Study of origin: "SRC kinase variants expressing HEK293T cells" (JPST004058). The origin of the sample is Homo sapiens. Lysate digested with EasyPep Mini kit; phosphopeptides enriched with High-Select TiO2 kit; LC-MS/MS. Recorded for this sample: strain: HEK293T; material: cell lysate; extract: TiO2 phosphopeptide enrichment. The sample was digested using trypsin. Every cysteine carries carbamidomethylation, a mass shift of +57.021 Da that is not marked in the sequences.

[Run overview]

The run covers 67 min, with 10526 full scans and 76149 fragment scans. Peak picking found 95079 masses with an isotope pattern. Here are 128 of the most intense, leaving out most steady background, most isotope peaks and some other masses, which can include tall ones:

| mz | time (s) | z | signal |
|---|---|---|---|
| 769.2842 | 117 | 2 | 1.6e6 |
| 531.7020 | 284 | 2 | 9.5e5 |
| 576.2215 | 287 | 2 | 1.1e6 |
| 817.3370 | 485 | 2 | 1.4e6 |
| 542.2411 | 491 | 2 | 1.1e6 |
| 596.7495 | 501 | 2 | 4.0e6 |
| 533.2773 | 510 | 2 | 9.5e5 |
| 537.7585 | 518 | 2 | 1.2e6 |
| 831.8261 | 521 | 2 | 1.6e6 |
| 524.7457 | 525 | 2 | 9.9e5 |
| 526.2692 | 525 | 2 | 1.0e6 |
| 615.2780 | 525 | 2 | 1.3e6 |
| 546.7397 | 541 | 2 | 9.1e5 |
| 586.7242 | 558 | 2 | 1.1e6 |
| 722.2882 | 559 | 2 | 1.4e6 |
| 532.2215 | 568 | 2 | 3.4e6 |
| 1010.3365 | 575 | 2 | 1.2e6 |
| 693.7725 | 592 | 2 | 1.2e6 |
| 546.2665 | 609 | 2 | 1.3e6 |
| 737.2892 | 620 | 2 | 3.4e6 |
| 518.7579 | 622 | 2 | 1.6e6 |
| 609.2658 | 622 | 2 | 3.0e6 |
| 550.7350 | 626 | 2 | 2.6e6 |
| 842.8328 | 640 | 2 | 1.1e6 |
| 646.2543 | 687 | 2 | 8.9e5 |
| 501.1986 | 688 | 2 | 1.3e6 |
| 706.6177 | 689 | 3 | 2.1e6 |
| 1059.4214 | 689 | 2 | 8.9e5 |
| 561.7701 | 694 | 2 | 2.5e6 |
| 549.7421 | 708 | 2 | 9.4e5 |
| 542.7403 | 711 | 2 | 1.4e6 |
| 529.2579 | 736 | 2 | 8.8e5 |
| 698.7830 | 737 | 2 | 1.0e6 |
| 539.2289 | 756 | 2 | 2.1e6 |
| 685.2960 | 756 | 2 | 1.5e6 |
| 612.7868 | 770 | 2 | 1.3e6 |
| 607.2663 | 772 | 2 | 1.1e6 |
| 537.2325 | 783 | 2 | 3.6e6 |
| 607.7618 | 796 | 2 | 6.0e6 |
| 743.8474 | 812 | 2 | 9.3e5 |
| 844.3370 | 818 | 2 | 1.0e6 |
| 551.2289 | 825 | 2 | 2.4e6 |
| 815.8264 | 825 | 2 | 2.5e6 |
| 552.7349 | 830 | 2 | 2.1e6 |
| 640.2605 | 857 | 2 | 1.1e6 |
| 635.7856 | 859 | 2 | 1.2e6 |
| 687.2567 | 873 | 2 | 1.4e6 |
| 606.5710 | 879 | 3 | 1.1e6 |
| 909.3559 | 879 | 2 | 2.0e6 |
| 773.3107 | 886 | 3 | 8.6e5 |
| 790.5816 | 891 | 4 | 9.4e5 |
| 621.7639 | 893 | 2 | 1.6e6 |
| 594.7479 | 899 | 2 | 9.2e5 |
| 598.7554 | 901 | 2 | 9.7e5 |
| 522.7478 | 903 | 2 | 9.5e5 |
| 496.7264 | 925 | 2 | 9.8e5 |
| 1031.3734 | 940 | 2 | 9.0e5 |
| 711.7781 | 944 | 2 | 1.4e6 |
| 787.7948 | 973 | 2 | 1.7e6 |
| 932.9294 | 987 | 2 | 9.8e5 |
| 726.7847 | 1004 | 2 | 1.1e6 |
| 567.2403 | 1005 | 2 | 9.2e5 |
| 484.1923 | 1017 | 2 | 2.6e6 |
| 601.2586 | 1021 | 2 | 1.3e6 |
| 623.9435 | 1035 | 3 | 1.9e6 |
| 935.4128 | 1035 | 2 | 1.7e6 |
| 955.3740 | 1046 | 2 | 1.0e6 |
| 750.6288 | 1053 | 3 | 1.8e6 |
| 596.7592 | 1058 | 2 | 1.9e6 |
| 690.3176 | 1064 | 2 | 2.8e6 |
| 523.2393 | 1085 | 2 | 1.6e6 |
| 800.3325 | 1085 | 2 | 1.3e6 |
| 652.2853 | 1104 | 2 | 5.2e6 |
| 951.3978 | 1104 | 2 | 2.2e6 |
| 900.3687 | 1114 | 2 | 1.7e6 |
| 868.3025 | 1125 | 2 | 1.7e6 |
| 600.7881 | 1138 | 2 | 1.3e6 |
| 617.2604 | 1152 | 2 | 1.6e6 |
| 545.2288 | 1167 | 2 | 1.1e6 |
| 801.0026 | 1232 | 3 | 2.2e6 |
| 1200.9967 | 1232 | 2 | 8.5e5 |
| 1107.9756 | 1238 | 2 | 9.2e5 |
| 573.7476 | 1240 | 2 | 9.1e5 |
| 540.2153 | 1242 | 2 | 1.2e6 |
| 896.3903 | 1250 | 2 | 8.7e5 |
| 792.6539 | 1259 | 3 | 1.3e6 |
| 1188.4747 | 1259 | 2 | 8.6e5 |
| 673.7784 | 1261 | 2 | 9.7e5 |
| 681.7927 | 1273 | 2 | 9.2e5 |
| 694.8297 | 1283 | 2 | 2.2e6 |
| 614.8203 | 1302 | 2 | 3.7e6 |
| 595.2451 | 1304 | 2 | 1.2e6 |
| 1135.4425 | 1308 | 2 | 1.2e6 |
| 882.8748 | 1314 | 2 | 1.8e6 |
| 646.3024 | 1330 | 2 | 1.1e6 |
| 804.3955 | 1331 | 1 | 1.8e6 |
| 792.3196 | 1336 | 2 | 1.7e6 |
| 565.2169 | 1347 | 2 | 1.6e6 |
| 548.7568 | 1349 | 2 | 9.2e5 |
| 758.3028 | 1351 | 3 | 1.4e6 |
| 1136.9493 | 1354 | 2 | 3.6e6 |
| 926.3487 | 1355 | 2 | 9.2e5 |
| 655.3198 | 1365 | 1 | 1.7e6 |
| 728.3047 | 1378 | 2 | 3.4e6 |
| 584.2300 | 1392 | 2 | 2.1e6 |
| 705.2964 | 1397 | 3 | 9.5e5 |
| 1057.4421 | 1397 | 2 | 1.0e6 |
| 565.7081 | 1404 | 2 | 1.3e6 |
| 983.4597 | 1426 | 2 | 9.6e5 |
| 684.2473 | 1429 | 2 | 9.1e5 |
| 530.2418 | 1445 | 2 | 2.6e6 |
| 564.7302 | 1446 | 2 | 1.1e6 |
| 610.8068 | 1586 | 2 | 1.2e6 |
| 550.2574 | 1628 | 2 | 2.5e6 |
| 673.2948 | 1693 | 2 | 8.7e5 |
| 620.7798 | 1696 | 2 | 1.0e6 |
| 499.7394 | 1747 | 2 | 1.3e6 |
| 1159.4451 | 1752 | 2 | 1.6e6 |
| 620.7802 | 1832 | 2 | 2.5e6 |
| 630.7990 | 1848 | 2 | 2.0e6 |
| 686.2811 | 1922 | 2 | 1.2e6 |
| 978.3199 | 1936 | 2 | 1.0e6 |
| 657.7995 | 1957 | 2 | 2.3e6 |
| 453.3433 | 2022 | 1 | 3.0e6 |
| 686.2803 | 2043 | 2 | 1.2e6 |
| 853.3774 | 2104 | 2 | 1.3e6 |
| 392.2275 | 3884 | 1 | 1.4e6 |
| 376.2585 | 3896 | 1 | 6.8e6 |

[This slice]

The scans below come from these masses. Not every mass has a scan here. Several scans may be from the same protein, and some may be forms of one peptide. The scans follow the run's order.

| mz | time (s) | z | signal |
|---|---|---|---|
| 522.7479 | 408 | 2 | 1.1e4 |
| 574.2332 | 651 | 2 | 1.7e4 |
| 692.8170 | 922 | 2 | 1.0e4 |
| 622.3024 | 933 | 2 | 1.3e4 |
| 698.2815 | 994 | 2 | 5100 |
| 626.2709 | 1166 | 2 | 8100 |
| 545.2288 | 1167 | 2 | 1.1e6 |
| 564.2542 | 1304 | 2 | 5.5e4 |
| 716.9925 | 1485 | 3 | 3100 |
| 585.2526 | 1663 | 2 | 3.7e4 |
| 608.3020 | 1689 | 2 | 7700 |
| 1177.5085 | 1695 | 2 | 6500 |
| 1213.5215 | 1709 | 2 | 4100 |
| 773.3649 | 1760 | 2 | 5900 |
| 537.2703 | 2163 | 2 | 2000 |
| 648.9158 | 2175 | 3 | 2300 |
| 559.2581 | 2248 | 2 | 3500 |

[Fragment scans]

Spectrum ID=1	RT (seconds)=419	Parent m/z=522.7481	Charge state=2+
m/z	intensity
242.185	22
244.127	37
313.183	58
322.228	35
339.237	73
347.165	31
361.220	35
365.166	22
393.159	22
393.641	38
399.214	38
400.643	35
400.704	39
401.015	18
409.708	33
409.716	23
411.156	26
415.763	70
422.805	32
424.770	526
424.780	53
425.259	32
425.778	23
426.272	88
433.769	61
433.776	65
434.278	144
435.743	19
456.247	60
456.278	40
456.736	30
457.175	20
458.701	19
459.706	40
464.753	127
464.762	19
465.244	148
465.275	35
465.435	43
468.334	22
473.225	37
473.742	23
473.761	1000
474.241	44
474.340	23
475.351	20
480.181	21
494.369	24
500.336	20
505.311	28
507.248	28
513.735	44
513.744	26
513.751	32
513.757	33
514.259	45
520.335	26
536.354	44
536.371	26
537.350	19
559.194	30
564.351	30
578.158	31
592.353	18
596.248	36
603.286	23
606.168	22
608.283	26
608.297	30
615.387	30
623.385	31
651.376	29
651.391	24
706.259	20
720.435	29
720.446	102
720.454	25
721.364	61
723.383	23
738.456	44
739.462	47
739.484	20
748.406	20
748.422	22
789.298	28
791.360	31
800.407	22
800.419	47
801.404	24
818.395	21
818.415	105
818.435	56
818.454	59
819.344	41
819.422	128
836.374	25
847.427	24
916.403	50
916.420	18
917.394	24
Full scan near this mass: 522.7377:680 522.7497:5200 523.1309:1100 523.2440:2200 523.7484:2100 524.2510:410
Marked peaks: y3 +PS[Phospho]K = 411.156, y4 +S[Phospho] = 578.158, y5 +K = 706.259, y6 +I = 819.344, y7 +P = 916.403, y7^2 = 458.701, b3 +KPI = 339.237, y3-H3PO4 = 313.183, y3-H2O = 393.159, y4-H3PO4 = 480.181, y5-H3PO4 = 608.283, y6-H3PO4 = 721.364, y7-H3PO4 = 818.415, y7-H3PO4^2 = 409.716, b5-H3PO4 = 536.354, b7-H3PO4 = 800.407, b7-H3PO4^2 = 400.704, precursor-H3PO4^2 = 473.761, precursor-H2O^2 = 513.744, PIKS[Phospho]P internal = 603.286
Rank 1: KPIKS[Phospho]PS[Phospho]K, near certain
Protein: Serine/threonine-protein kinase PRP4 homolog (PRP4K, Q13523)

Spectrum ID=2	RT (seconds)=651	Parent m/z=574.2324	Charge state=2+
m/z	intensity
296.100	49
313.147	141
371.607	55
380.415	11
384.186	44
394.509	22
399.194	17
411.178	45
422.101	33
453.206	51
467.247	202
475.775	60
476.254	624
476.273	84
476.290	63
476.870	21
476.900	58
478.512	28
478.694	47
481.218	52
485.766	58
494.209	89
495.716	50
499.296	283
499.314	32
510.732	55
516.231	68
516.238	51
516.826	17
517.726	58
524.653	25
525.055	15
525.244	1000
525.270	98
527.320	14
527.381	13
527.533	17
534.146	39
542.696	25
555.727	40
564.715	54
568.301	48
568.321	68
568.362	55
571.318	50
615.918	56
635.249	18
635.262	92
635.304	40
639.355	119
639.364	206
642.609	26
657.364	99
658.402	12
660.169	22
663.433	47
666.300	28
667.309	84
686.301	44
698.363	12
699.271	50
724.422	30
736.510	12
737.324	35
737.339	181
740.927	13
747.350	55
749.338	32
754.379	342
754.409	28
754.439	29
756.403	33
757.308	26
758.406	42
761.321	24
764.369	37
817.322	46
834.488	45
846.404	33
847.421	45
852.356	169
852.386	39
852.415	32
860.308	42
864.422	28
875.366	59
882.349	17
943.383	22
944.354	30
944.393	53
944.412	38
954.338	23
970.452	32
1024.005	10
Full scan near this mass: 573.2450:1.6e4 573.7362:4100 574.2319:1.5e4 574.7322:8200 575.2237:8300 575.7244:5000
Marked peaks: y4 = 499.296, y5 +S[Phospho] = 666.300, y6 +A = 737.339, y7 +D = 852.356, b2 +S[Phospho]K = 296.100, y5-H3PO4 = 568.321, y6-H3PO4 = 639.355, y7-H3PO4 = 754.379, b3-H3PO4 = 313.147, b4-H3PO4 = 384.186, b7-H3PO4 = 761.321, b8-H3PO4 = 875.366, precursor-H3PO4^2 = 525.244
Rank 1: S[Phospho]KDAS[Phospho]PINR, near certain
Protein: Serine/threonine-protein kinase PRP4 homolog (PRP4K, Q13523)

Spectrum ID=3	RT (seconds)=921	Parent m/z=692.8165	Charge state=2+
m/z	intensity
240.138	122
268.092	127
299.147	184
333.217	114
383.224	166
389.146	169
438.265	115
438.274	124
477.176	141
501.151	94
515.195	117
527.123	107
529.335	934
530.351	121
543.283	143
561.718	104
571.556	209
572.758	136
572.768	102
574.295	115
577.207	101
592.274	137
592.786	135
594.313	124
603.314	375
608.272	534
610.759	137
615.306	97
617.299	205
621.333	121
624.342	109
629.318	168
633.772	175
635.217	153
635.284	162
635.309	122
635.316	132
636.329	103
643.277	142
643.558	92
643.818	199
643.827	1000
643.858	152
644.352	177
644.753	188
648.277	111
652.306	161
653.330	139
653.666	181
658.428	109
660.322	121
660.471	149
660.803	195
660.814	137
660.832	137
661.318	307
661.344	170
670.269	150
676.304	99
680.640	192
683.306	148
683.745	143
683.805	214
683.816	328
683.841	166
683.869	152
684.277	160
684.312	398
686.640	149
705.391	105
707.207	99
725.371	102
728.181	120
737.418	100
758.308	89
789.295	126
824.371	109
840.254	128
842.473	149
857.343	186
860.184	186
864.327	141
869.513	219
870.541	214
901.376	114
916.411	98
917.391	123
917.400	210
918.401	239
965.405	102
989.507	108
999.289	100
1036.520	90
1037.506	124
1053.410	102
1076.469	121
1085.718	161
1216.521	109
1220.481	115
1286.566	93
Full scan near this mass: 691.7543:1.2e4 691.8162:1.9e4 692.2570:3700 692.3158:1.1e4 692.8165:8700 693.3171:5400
Marked peaks: y3 +SVK = 333.217, y5 +PV = 529.335, y8 +PDK = 869.513, y9 +S[Phospho] = 1036.520, y10^2 +M[Oxidation] = 592.274, b6 = 728.181, b8^2 +KP = 477.176, y10-H3PO4^2 = 543.283, b5-H3PO4 = 515.195, b7-H3PO4 = 758.308, b10-NH3^2 = 561.718, b11-H2O = 1220.481, b11-H2O^2 = 610.759, precursor-H3PO4^2 = 643.827, precursor-CH4SO^2 = 660.814, precursor-H2O^2 = 683.805, precursor-NH3^2 = 684.312, M[Oxidation]S[Phospho]PD internal = 527.123
Rank 1: SNM[Oxidation]S[Phospho]PDKPVSVK, near certain
Protein: Isoform 6 of Sodium bicarbonate cotransporter 3 (SLC4A7, Q9Y6M7-6) (or a close relative)

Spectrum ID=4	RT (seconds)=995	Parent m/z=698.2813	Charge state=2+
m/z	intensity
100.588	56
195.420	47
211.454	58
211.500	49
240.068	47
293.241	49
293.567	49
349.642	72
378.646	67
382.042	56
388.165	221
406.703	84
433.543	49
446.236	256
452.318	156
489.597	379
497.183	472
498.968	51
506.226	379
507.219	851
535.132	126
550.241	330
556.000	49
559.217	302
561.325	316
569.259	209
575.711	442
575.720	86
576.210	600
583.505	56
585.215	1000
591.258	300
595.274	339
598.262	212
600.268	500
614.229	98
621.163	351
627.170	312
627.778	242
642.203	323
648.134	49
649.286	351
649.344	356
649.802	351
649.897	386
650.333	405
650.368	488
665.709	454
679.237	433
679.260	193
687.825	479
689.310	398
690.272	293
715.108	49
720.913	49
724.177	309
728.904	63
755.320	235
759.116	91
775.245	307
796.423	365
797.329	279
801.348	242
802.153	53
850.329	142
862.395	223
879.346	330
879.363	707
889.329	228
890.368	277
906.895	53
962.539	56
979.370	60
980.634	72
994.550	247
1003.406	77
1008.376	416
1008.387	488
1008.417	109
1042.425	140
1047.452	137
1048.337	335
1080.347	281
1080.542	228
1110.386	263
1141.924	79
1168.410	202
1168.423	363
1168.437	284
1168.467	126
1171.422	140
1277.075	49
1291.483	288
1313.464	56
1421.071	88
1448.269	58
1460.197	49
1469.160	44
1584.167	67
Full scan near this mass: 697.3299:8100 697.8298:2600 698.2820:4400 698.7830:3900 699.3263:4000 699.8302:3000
Marked peaks: y4 = 507.219, y8 = 879.346, y9 +E = 1008.387, y10 +C = 1168.423, b3 +NIC = 388.165, b8 = 889.329, y10-H2O^2 = 575.711, y10-H2O^2 13C = 576.210
Rank 1: NICEGGEEMDNK, very likely
Protein: DNA-directed RNA polymerase II subunit RPB1 (POLR2A, P24928)

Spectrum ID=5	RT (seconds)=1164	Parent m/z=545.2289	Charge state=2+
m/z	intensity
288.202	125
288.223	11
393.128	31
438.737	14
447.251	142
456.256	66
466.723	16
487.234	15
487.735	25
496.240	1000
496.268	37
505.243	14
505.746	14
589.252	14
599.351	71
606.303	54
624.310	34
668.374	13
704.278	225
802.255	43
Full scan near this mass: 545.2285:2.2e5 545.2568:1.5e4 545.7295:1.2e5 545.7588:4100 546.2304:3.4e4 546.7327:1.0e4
Marked peaks: y2 +LR = 288.202, y5 +PVD = 599.351, b6 = 802.255, y6-H3PO4 = 668.374, b3-H3PO4 = 393.128, b5-H3PO4 = 589.252, b6-H3PO4 = 704.278, precursor-H3PO4^2 = 496.240
Rank 1: S[Phospho]RS[Phospho]PVDLR, near certain
Protein: Serine/threonine-protein kinase PRP4 homolog (PRP4K, Q13523)

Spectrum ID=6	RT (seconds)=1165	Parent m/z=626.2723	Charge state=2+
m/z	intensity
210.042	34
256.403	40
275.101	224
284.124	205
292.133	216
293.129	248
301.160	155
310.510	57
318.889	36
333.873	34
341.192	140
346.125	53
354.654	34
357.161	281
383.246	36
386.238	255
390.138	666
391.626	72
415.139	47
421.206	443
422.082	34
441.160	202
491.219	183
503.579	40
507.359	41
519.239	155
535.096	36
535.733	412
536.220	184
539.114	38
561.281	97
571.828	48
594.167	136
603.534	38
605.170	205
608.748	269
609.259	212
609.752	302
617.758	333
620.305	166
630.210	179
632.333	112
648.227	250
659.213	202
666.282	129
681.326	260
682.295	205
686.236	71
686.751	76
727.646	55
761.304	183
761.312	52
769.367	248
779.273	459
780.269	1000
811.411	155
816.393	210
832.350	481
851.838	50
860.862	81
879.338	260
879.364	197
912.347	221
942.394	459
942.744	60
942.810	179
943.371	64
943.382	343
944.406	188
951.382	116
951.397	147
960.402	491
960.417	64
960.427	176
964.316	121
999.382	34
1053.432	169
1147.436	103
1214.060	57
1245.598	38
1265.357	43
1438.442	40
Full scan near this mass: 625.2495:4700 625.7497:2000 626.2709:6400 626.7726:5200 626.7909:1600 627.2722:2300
Marked peaks: y2 +Y[Phospho]K = 390.138, y5 +EEL = 761.312, y6 +A = 832.350, y7 +Q = 960.402, b2 +YQ = 292.133, b4 +QA = 491.219, y7-H2O = 942.394, y7-NH3 = 943.382, y8-H2O^2 = 535.733, y8-NH3^2 = 536.220, b2-NH3 = 275.101, precursor-NH3^2 = 617.758
Rank 1: YQQAEELY[Phospho]K, near certain
Protein: Kinesin light chain 3 (KLC3, Q6P597)

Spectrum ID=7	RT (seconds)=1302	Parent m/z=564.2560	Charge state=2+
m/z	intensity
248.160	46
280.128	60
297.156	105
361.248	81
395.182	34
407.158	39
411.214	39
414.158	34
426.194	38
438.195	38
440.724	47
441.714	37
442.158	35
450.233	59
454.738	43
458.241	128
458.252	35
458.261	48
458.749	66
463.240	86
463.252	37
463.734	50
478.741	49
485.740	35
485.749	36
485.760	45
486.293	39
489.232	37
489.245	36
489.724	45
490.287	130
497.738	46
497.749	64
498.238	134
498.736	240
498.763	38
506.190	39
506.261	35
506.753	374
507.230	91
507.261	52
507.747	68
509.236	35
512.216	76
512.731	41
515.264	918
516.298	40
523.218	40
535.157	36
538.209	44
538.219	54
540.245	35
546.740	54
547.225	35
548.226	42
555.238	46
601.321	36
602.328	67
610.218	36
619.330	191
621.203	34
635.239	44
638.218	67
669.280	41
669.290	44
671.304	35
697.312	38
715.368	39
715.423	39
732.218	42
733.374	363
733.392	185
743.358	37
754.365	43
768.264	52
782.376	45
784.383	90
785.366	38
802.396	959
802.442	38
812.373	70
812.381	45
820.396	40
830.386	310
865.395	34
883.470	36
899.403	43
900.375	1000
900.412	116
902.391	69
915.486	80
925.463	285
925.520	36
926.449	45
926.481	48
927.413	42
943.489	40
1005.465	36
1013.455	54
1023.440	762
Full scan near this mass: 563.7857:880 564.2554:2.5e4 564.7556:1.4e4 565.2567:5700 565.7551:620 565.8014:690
Marked peaks: y2 +TK = 248.160, y3 +L = 361.248, y4 +E = 490.287, y5 +E = 619.330, y6 +N = 733.374, y7 +S[Phospho] = 900.375, y8 +L = 1013.455, y8^2 = 507.230, b5 = 638.218, y5-H2O = 601.321, y6-H2O = 715.368, y7-H3PO4 = 802.396, y8-H3PO4 = 915.486, y8-H3PO4^2 = 458.241, b3-H3PO4 = 297.156, b5-H3PO4 = 540.245, b6-H3PO4 = 669.280, precursor-H3PO4^2 = 515.264
Rank 1: NLS[Phospho]NEELTK, near certain
Protein: F-BAR domain only protein 2 (FCHO2, Q0JRZ9)

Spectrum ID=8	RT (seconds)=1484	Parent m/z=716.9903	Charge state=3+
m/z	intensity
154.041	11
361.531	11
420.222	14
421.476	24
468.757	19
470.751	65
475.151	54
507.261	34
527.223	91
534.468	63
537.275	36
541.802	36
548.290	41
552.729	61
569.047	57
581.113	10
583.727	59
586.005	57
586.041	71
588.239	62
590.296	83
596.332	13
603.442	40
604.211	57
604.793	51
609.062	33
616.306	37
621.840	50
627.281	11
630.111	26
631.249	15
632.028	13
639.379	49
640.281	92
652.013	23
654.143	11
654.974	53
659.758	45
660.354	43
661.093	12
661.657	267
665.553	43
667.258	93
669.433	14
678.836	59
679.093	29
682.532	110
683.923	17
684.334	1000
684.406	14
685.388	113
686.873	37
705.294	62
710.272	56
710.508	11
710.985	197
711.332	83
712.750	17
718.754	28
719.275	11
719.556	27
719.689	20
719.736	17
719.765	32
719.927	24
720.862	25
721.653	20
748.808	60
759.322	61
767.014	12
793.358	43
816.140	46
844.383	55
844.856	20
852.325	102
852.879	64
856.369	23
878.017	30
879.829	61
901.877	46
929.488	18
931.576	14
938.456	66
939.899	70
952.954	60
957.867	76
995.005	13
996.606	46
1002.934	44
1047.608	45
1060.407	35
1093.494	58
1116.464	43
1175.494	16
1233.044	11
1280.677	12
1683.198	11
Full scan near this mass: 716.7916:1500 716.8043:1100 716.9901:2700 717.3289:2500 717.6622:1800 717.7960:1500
Marked peaks: y7 = 793.358, y9 +HY = 1093.494, b8 = 856.369, b16^2 = 901.877, b11-H3PO4^2 = 548.290, b16-H3PO4^2 = 852.879, b18-H3PO4^2 = 952.954, precursor-H3PO4^3 = 684.334, precursor-H2O^3 = 710.985
Rank 1: S[Phospho]PPRPSPGSLHYSDEDVTK, toss-up or SPPRPS[Phospho]PGSLHYSDEDVTK, long shot or SPPRPSPGS[Phospho]LHYSDEDVTK, long shot
The fragments leave the site open.
Protein: Protein sidekick-2 (SDK2, Q58EX2)

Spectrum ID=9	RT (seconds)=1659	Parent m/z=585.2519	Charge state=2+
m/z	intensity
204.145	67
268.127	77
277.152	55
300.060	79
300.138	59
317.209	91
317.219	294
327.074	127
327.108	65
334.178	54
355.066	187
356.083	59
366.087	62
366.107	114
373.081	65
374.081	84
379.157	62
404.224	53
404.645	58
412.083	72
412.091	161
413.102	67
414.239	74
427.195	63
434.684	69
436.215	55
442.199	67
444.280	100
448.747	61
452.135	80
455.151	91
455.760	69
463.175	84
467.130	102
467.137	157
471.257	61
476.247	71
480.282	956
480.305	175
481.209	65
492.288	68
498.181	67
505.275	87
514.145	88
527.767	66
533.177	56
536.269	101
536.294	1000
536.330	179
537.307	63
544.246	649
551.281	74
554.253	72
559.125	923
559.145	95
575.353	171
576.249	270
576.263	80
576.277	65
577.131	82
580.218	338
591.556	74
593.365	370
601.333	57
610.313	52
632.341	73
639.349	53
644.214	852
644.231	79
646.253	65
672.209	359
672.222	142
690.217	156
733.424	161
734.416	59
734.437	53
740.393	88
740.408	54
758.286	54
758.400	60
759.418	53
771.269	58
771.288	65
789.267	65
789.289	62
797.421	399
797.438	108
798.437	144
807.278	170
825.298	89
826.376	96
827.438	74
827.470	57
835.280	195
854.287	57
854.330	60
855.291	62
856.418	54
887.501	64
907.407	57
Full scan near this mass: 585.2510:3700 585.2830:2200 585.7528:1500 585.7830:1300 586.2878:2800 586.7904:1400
Marked peaks: y3 +LGK = 317.219, y4 +Y = 480.282, y5 +I = 593.365, y6 +M[Oxidation] = 740.408, y7 +G = 797.421, b2 +EY[Phospho] = 373.081, b4 +GM[Oxidation] = 577.131, b5 +I = 690.217, y7-CH4SO = 733.424, b2-H2O = 355.066, b3-H2O = 412.091, b4-H2O = 559.125, b5-H2O = 672.209, b6-CH4SO = 789.289, b6-H2O = 835.280, precursor-H3PO4^2 = 536.269, precursor-H2O^2 = 576.249, YLG internal = 334.178, GM[Oxidation]IY internal = 481.209
Rank 1: EY[Phospho]GM[Oxidation]IYLGK, near certain
Protein: Staphylococcal nuclease domain-containing protein 1 (SND1, Q7KZF4)

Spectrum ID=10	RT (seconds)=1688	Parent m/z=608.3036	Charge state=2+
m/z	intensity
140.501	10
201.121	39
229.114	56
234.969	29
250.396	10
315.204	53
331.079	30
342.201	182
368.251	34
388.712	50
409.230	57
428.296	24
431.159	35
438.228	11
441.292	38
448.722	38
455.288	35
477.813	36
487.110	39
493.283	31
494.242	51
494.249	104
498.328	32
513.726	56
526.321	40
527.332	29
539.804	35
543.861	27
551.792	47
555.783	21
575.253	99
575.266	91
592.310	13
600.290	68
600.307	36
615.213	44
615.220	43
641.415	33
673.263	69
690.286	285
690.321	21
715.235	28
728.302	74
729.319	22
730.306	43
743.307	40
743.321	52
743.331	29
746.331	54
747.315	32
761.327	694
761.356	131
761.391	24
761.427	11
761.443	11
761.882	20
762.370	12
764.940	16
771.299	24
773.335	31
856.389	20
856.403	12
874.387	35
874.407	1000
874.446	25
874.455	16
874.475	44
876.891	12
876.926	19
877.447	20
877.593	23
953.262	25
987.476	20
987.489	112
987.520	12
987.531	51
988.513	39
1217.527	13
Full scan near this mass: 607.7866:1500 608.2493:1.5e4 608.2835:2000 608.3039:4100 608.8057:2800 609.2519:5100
Marked peaks: y4 = 575.253, y5 +D = 690.286, y6 +A = 761.327, y7 +L = 874.407, y8 +I = 987.489, y8^2 = 494.249, b2 +DL = 229.114, b3 +I = 342.201, b4 +L = 455.288, b5 +A = 526.321, y3-NH3 = 315.204, y5-NH3 = 673.263, y6-H2O = 743.307, y7-H2O = 856.403, a2 = 201.121, a5 = 498.328
Rank 1: DLILADY[Phospho]GKK, near certain
Protein: Pre-mRNA-processing-splicing factor 8 (PRPF8, Q6P2Q9)

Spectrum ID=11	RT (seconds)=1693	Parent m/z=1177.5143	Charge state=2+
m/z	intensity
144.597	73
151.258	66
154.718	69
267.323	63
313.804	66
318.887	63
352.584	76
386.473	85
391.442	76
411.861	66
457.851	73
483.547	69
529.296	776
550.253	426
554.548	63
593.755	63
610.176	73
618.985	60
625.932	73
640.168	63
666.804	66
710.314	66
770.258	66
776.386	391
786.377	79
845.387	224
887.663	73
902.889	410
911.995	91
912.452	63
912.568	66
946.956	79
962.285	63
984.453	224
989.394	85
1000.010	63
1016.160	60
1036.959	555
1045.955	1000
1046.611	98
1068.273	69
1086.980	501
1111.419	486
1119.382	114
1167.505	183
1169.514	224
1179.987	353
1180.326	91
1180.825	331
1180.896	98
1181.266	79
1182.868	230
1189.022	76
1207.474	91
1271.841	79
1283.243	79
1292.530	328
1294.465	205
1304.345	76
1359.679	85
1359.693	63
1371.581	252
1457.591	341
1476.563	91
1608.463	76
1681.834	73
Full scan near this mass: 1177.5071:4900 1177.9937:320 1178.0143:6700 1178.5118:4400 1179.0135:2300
Marked peaks: y5 = 529.296, y6 +T[Phospho] = 710.314, y10^2 = 593.755, y16^2 = 902.889, b5 = 550.253, y20-H2O^2 = 1086.980
Rank 1: YTPTSPSYSPSSPEYT[Phospho]PTSPK, likely or YTPTSPSYSPSSPEY[Phospho]TPTSPK, long shot
The fragments leave the site open.
Protein: DNA-directed RNA polymerase II subunit RPB1 (POLR2A, P24928), if the peptide is right

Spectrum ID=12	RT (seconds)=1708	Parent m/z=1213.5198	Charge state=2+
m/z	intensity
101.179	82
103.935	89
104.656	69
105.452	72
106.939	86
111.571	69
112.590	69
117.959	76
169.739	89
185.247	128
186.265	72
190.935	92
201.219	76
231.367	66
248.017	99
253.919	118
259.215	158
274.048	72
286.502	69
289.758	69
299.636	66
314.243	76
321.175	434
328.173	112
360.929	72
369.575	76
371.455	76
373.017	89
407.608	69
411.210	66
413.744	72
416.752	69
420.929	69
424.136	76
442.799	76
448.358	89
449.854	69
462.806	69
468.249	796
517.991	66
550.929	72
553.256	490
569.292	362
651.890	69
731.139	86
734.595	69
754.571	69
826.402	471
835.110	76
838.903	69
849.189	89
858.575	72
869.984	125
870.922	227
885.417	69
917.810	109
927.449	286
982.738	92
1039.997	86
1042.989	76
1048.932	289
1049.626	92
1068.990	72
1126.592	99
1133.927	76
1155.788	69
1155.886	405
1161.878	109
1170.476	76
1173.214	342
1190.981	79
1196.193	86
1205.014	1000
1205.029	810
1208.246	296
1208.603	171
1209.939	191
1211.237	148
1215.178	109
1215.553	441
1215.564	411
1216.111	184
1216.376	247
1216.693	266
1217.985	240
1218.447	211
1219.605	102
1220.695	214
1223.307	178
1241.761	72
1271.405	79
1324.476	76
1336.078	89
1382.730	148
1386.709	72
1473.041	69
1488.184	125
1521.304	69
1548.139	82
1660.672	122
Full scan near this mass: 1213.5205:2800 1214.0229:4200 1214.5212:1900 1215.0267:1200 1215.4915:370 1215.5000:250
Marked peaks: y3 +SSK = 321.175, y4 +F = 468.249, y5 +T = 569.292, y8 +ETQ = 927.449, y9 +Y[Phospho] = 1170.476, y14 = 1660.672, precursor-NH3^2 = 1205.014
Rank 1: HGDEIITSTTSNY[Phospho]ETQTFSSK, likely
Protein: Pre-mRNA-processing-splicing factor 8 (PRPF8, Q6P2Q9), if the peptide is right

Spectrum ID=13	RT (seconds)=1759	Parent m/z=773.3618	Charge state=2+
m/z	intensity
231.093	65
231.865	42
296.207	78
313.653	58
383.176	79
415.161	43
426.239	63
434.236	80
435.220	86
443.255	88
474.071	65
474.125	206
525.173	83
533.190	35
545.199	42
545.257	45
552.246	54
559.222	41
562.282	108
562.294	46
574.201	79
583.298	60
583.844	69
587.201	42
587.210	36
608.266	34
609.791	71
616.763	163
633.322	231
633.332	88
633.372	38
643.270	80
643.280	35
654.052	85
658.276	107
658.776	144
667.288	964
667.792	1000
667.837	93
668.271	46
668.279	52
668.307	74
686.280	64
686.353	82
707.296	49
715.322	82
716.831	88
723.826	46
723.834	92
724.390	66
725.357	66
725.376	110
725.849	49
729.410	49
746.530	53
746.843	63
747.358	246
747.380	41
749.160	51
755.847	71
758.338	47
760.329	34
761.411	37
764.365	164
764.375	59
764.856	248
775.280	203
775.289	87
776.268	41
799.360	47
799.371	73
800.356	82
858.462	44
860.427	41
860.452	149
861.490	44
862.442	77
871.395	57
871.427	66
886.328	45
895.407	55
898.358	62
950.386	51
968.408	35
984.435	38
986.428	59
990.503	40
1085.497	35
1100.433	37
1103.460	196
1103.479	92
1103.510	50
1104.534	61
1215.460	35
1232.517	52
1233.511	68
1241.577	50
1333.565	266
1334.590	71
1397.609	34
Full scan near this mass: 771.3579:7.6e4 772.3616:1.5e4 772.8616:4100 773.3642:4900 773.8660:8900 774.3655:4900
Marked peaks: y5 = 562.282, y6 +A = 633.322, y7 +N = 747.358, y8 +L = 860.452, y9 +Y[Phospho] = 1103.479, y9^2 = 552.246, y10 +E = 1232.517, y10^2 = 616.763, y11 +T = 1333.565, y11^2 = 667.288, y12^2 +I = 723.826, b4 = 443.255, b5 +Y[Phospho] = 686.280, b6 +L = 799.360, b8 +NA = 984.435, y5-NH3 = 545.257, y11-H2O^2 = 658.276, y11-NH3^2 = 658.776, y12-NH3^2 = 715.322, b5-H2O = 668.271, b7-H2O = 895.407, precursor-H2O^2 = 764.365, precursor-NH3^2 = 764.856, TEY[Phospho] internal = 474.125, ITEY[Phospho] internal = 587.210, y11^2 13C = 667.792, y10 13C = 1233.511
Rank 1: VITEY[Phospho]LNAQESAK, near certain
Protein: Staphylococcal nuclease domain-containing protein 1 (SND1, Q7KZF4)

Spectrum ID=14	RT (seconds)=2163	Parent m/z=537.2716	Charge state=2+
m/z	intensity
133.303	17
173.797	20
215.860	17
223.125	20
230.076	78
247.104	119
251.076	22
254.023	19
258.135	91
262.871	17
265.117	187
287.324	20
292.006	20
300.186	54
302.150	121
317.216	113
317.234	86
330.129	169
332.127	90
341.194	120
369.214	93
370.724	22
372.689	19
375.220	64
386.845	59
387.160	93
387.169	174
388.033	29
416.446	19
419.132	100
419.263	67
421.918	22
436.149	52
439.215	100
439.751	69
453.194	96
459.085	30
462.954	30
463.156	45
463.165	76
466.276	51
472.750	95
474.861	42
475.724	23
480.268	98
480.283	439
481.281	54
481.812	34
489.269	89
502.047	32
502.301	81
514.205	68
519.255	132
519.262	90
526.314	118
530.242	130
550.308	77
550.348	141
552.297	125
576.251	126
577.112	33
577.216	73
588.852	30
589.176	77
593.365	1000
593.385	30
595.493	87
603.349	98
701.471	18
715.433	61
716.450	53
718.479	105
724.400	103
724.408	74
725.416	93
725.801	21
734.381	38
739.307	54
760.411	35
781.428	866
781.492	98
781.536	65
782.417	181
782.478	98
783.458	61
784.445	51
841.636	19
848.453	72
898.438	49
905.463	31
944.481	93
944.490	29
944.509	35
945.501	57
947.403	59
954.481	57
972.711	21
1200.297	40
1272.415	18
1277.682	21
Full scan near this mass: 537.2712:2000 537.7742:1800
Compared with scan 9, this peptide measures about 95.96 Da lighter. Shared peaks include that scan's y3, y4 and y5.
Marked peaks: y3 +LGK = 317.216, y4 +Y = 480.283, y5 +I = 593.365, y6 +M = 724.408, y7 +G = 781.428, y8 +Y = 944.490, y8^2 = 472.750, b3-H2O = 332.127, b4-H2O = 463.165, b5-H2O = 576.251, b6-H2O = 739.307, a2 = 265.117
Rank 1: EYGMIYLGK, near certain
Protein: Staphylococcal nuclease domain-containing protein 1 (SND1, Q7KZF4)

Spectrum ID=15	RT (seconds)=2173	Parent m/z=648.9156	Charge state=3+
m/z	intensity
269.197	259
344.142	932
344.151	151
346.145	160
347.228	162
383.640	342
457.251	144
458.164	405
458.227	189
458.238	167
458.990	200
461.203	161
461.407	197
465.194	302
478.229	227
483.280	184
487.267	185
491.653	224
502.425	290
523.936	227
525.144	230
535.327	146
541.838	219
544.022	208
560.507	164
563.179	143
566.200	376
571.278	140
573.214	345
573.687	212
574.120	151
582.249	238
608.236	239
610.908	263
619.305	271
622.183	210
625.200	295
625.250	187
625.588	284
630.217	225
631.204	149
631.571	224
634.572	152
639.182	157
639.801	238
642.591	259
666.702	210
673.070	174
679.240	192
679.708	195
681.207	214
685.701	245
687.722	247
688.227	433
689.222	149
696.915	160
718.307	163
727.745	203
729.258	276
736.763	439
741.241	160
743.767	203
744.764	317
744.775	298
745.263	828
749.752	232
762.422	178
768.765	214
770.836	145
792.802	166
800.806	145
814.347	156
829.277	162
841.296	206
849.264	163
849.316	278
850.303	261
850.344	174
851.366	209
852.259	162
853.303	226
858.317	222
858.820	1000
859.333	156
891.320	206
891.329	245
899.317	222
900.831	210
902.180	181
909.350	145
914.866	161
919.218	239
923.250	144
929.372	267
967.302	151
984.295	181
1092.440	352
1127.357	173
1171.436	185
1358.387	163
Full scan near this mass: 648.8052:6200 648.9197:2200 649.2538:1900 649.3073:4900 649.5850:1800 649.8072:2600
Marked peaks: none
Rank 1: unknown

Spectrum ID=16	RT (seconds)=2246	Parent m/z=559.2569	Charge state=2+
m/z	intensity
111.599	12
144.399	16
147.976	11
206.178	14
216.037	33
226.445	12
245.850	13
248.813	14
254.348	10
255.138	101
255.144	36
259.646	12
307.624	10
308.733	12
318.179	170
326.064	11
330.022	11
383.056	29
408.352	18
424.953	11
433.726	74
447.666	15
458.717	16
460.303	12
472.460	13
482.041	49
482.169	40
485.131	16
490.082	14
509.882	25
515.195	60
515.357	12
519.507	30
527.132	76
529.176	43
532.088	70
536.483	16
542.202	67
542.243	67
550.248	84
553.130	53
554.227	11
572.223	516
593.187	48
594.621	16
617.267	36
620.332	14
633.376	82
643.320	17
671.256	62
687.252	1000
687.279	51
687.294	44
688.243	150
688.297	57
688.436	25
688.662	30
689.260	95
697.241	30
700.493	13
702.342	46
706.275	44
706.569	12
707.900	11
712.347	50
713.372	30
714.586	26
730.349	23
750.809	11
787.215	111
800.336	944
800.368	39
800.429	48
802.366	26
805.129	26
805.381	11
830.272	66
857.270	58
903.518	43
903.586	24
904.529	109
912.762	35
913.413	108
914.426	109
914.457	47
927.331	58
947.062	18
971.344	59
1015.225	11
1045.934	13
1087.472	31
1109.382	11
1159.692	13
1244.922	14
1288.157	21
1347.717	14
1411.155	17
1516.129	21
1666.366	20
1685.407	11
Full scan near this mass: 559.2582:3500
Marked peaks: y3 +Y[Phospho]PR = 515.195, y4 +G = 572.223, y5 +D = 687.252, y6 +I = 800.336, y7 +L = 913.413, b3 +GFL = 318.179, y2-NH3 = 255.144, precursor-H2O^2 = 550.248
Rank 1: GFLIDGY[Phospho]PR, near certain
Protein: Adenylate kinase isoenzyme 1 (AK1, P00568) (or a close relative)

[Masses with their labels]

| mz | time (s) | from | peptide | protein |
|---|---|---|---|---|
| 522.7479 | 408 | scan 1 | KPIKS[Phospho]PS[Phospho]K | PRP4K |
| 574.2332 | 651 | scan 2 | S[Phospho]KDAS[Phospho]PINR | PRP4K |
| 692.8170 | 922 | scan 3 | SNM[Oxidation]S[Phospho]PDKPVSVK | SLC4A7 (or a close relative) |
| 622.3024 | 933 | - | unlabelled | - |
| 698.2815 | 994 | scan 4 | NICEGGEEMDNK | POLR2A |
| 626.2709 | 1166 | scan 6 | YQQAEELY[Phospho]K | KLC3 |
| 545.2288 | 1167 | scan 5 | S[Phospho]RS[Phospho]PVDLR | PRP4K |
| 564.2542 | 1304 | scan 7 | NLS[Phospho]NEELTK | FCHO2 |
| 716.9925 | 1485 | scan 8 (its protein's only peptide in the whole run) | S[Phospho]PPRPSPGSLHYSDEDVTK (site uncertain) | SDK2 (rests on one peptide) |
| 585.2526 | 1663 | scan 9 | EY[Phospho]GM[Oxidation]IYLGK | SND1 |
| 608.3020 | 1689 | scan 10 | DLILADY[Phospho]GKK | PRPF8 |
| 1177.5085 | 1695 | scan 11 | YTPTSPSYSPSSPEYT[Phospho]PTSPK (uncertain) | POLR2A, if the peptide is right |
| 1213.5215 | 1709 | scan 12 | HGDEIITSTTSNY[Phospho]ETQTFSSK (uncertain) | PRPF8, if the peptide is right |
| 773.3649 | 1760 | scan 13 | VITEY[Phospho]LNAQESAK | SND1 |
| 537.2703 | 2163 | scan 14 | EYGMIYLGK | SND1 |
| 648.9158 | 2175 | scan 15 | unlabelled | - |
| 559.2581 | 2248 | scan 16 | GFLIDGY[Phospho]PR | AK1 (or a close relative) |

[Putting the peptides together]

- Scans 1, 2 and 5: 3 peptides of Serine/threonine-protein kinase PRP4 homolog (PRP4K, Q13523). These scans cover residues 292-299, 324-331 and 427-435 of its 1007 residues.
- Scans 9, 13 and 14: 2 peptides of Staphylococcal nuclease domain-containing protein 1 (SND1, Q7KZF4). These scans cover residues 108-116 and 874-886 of its 910 residues.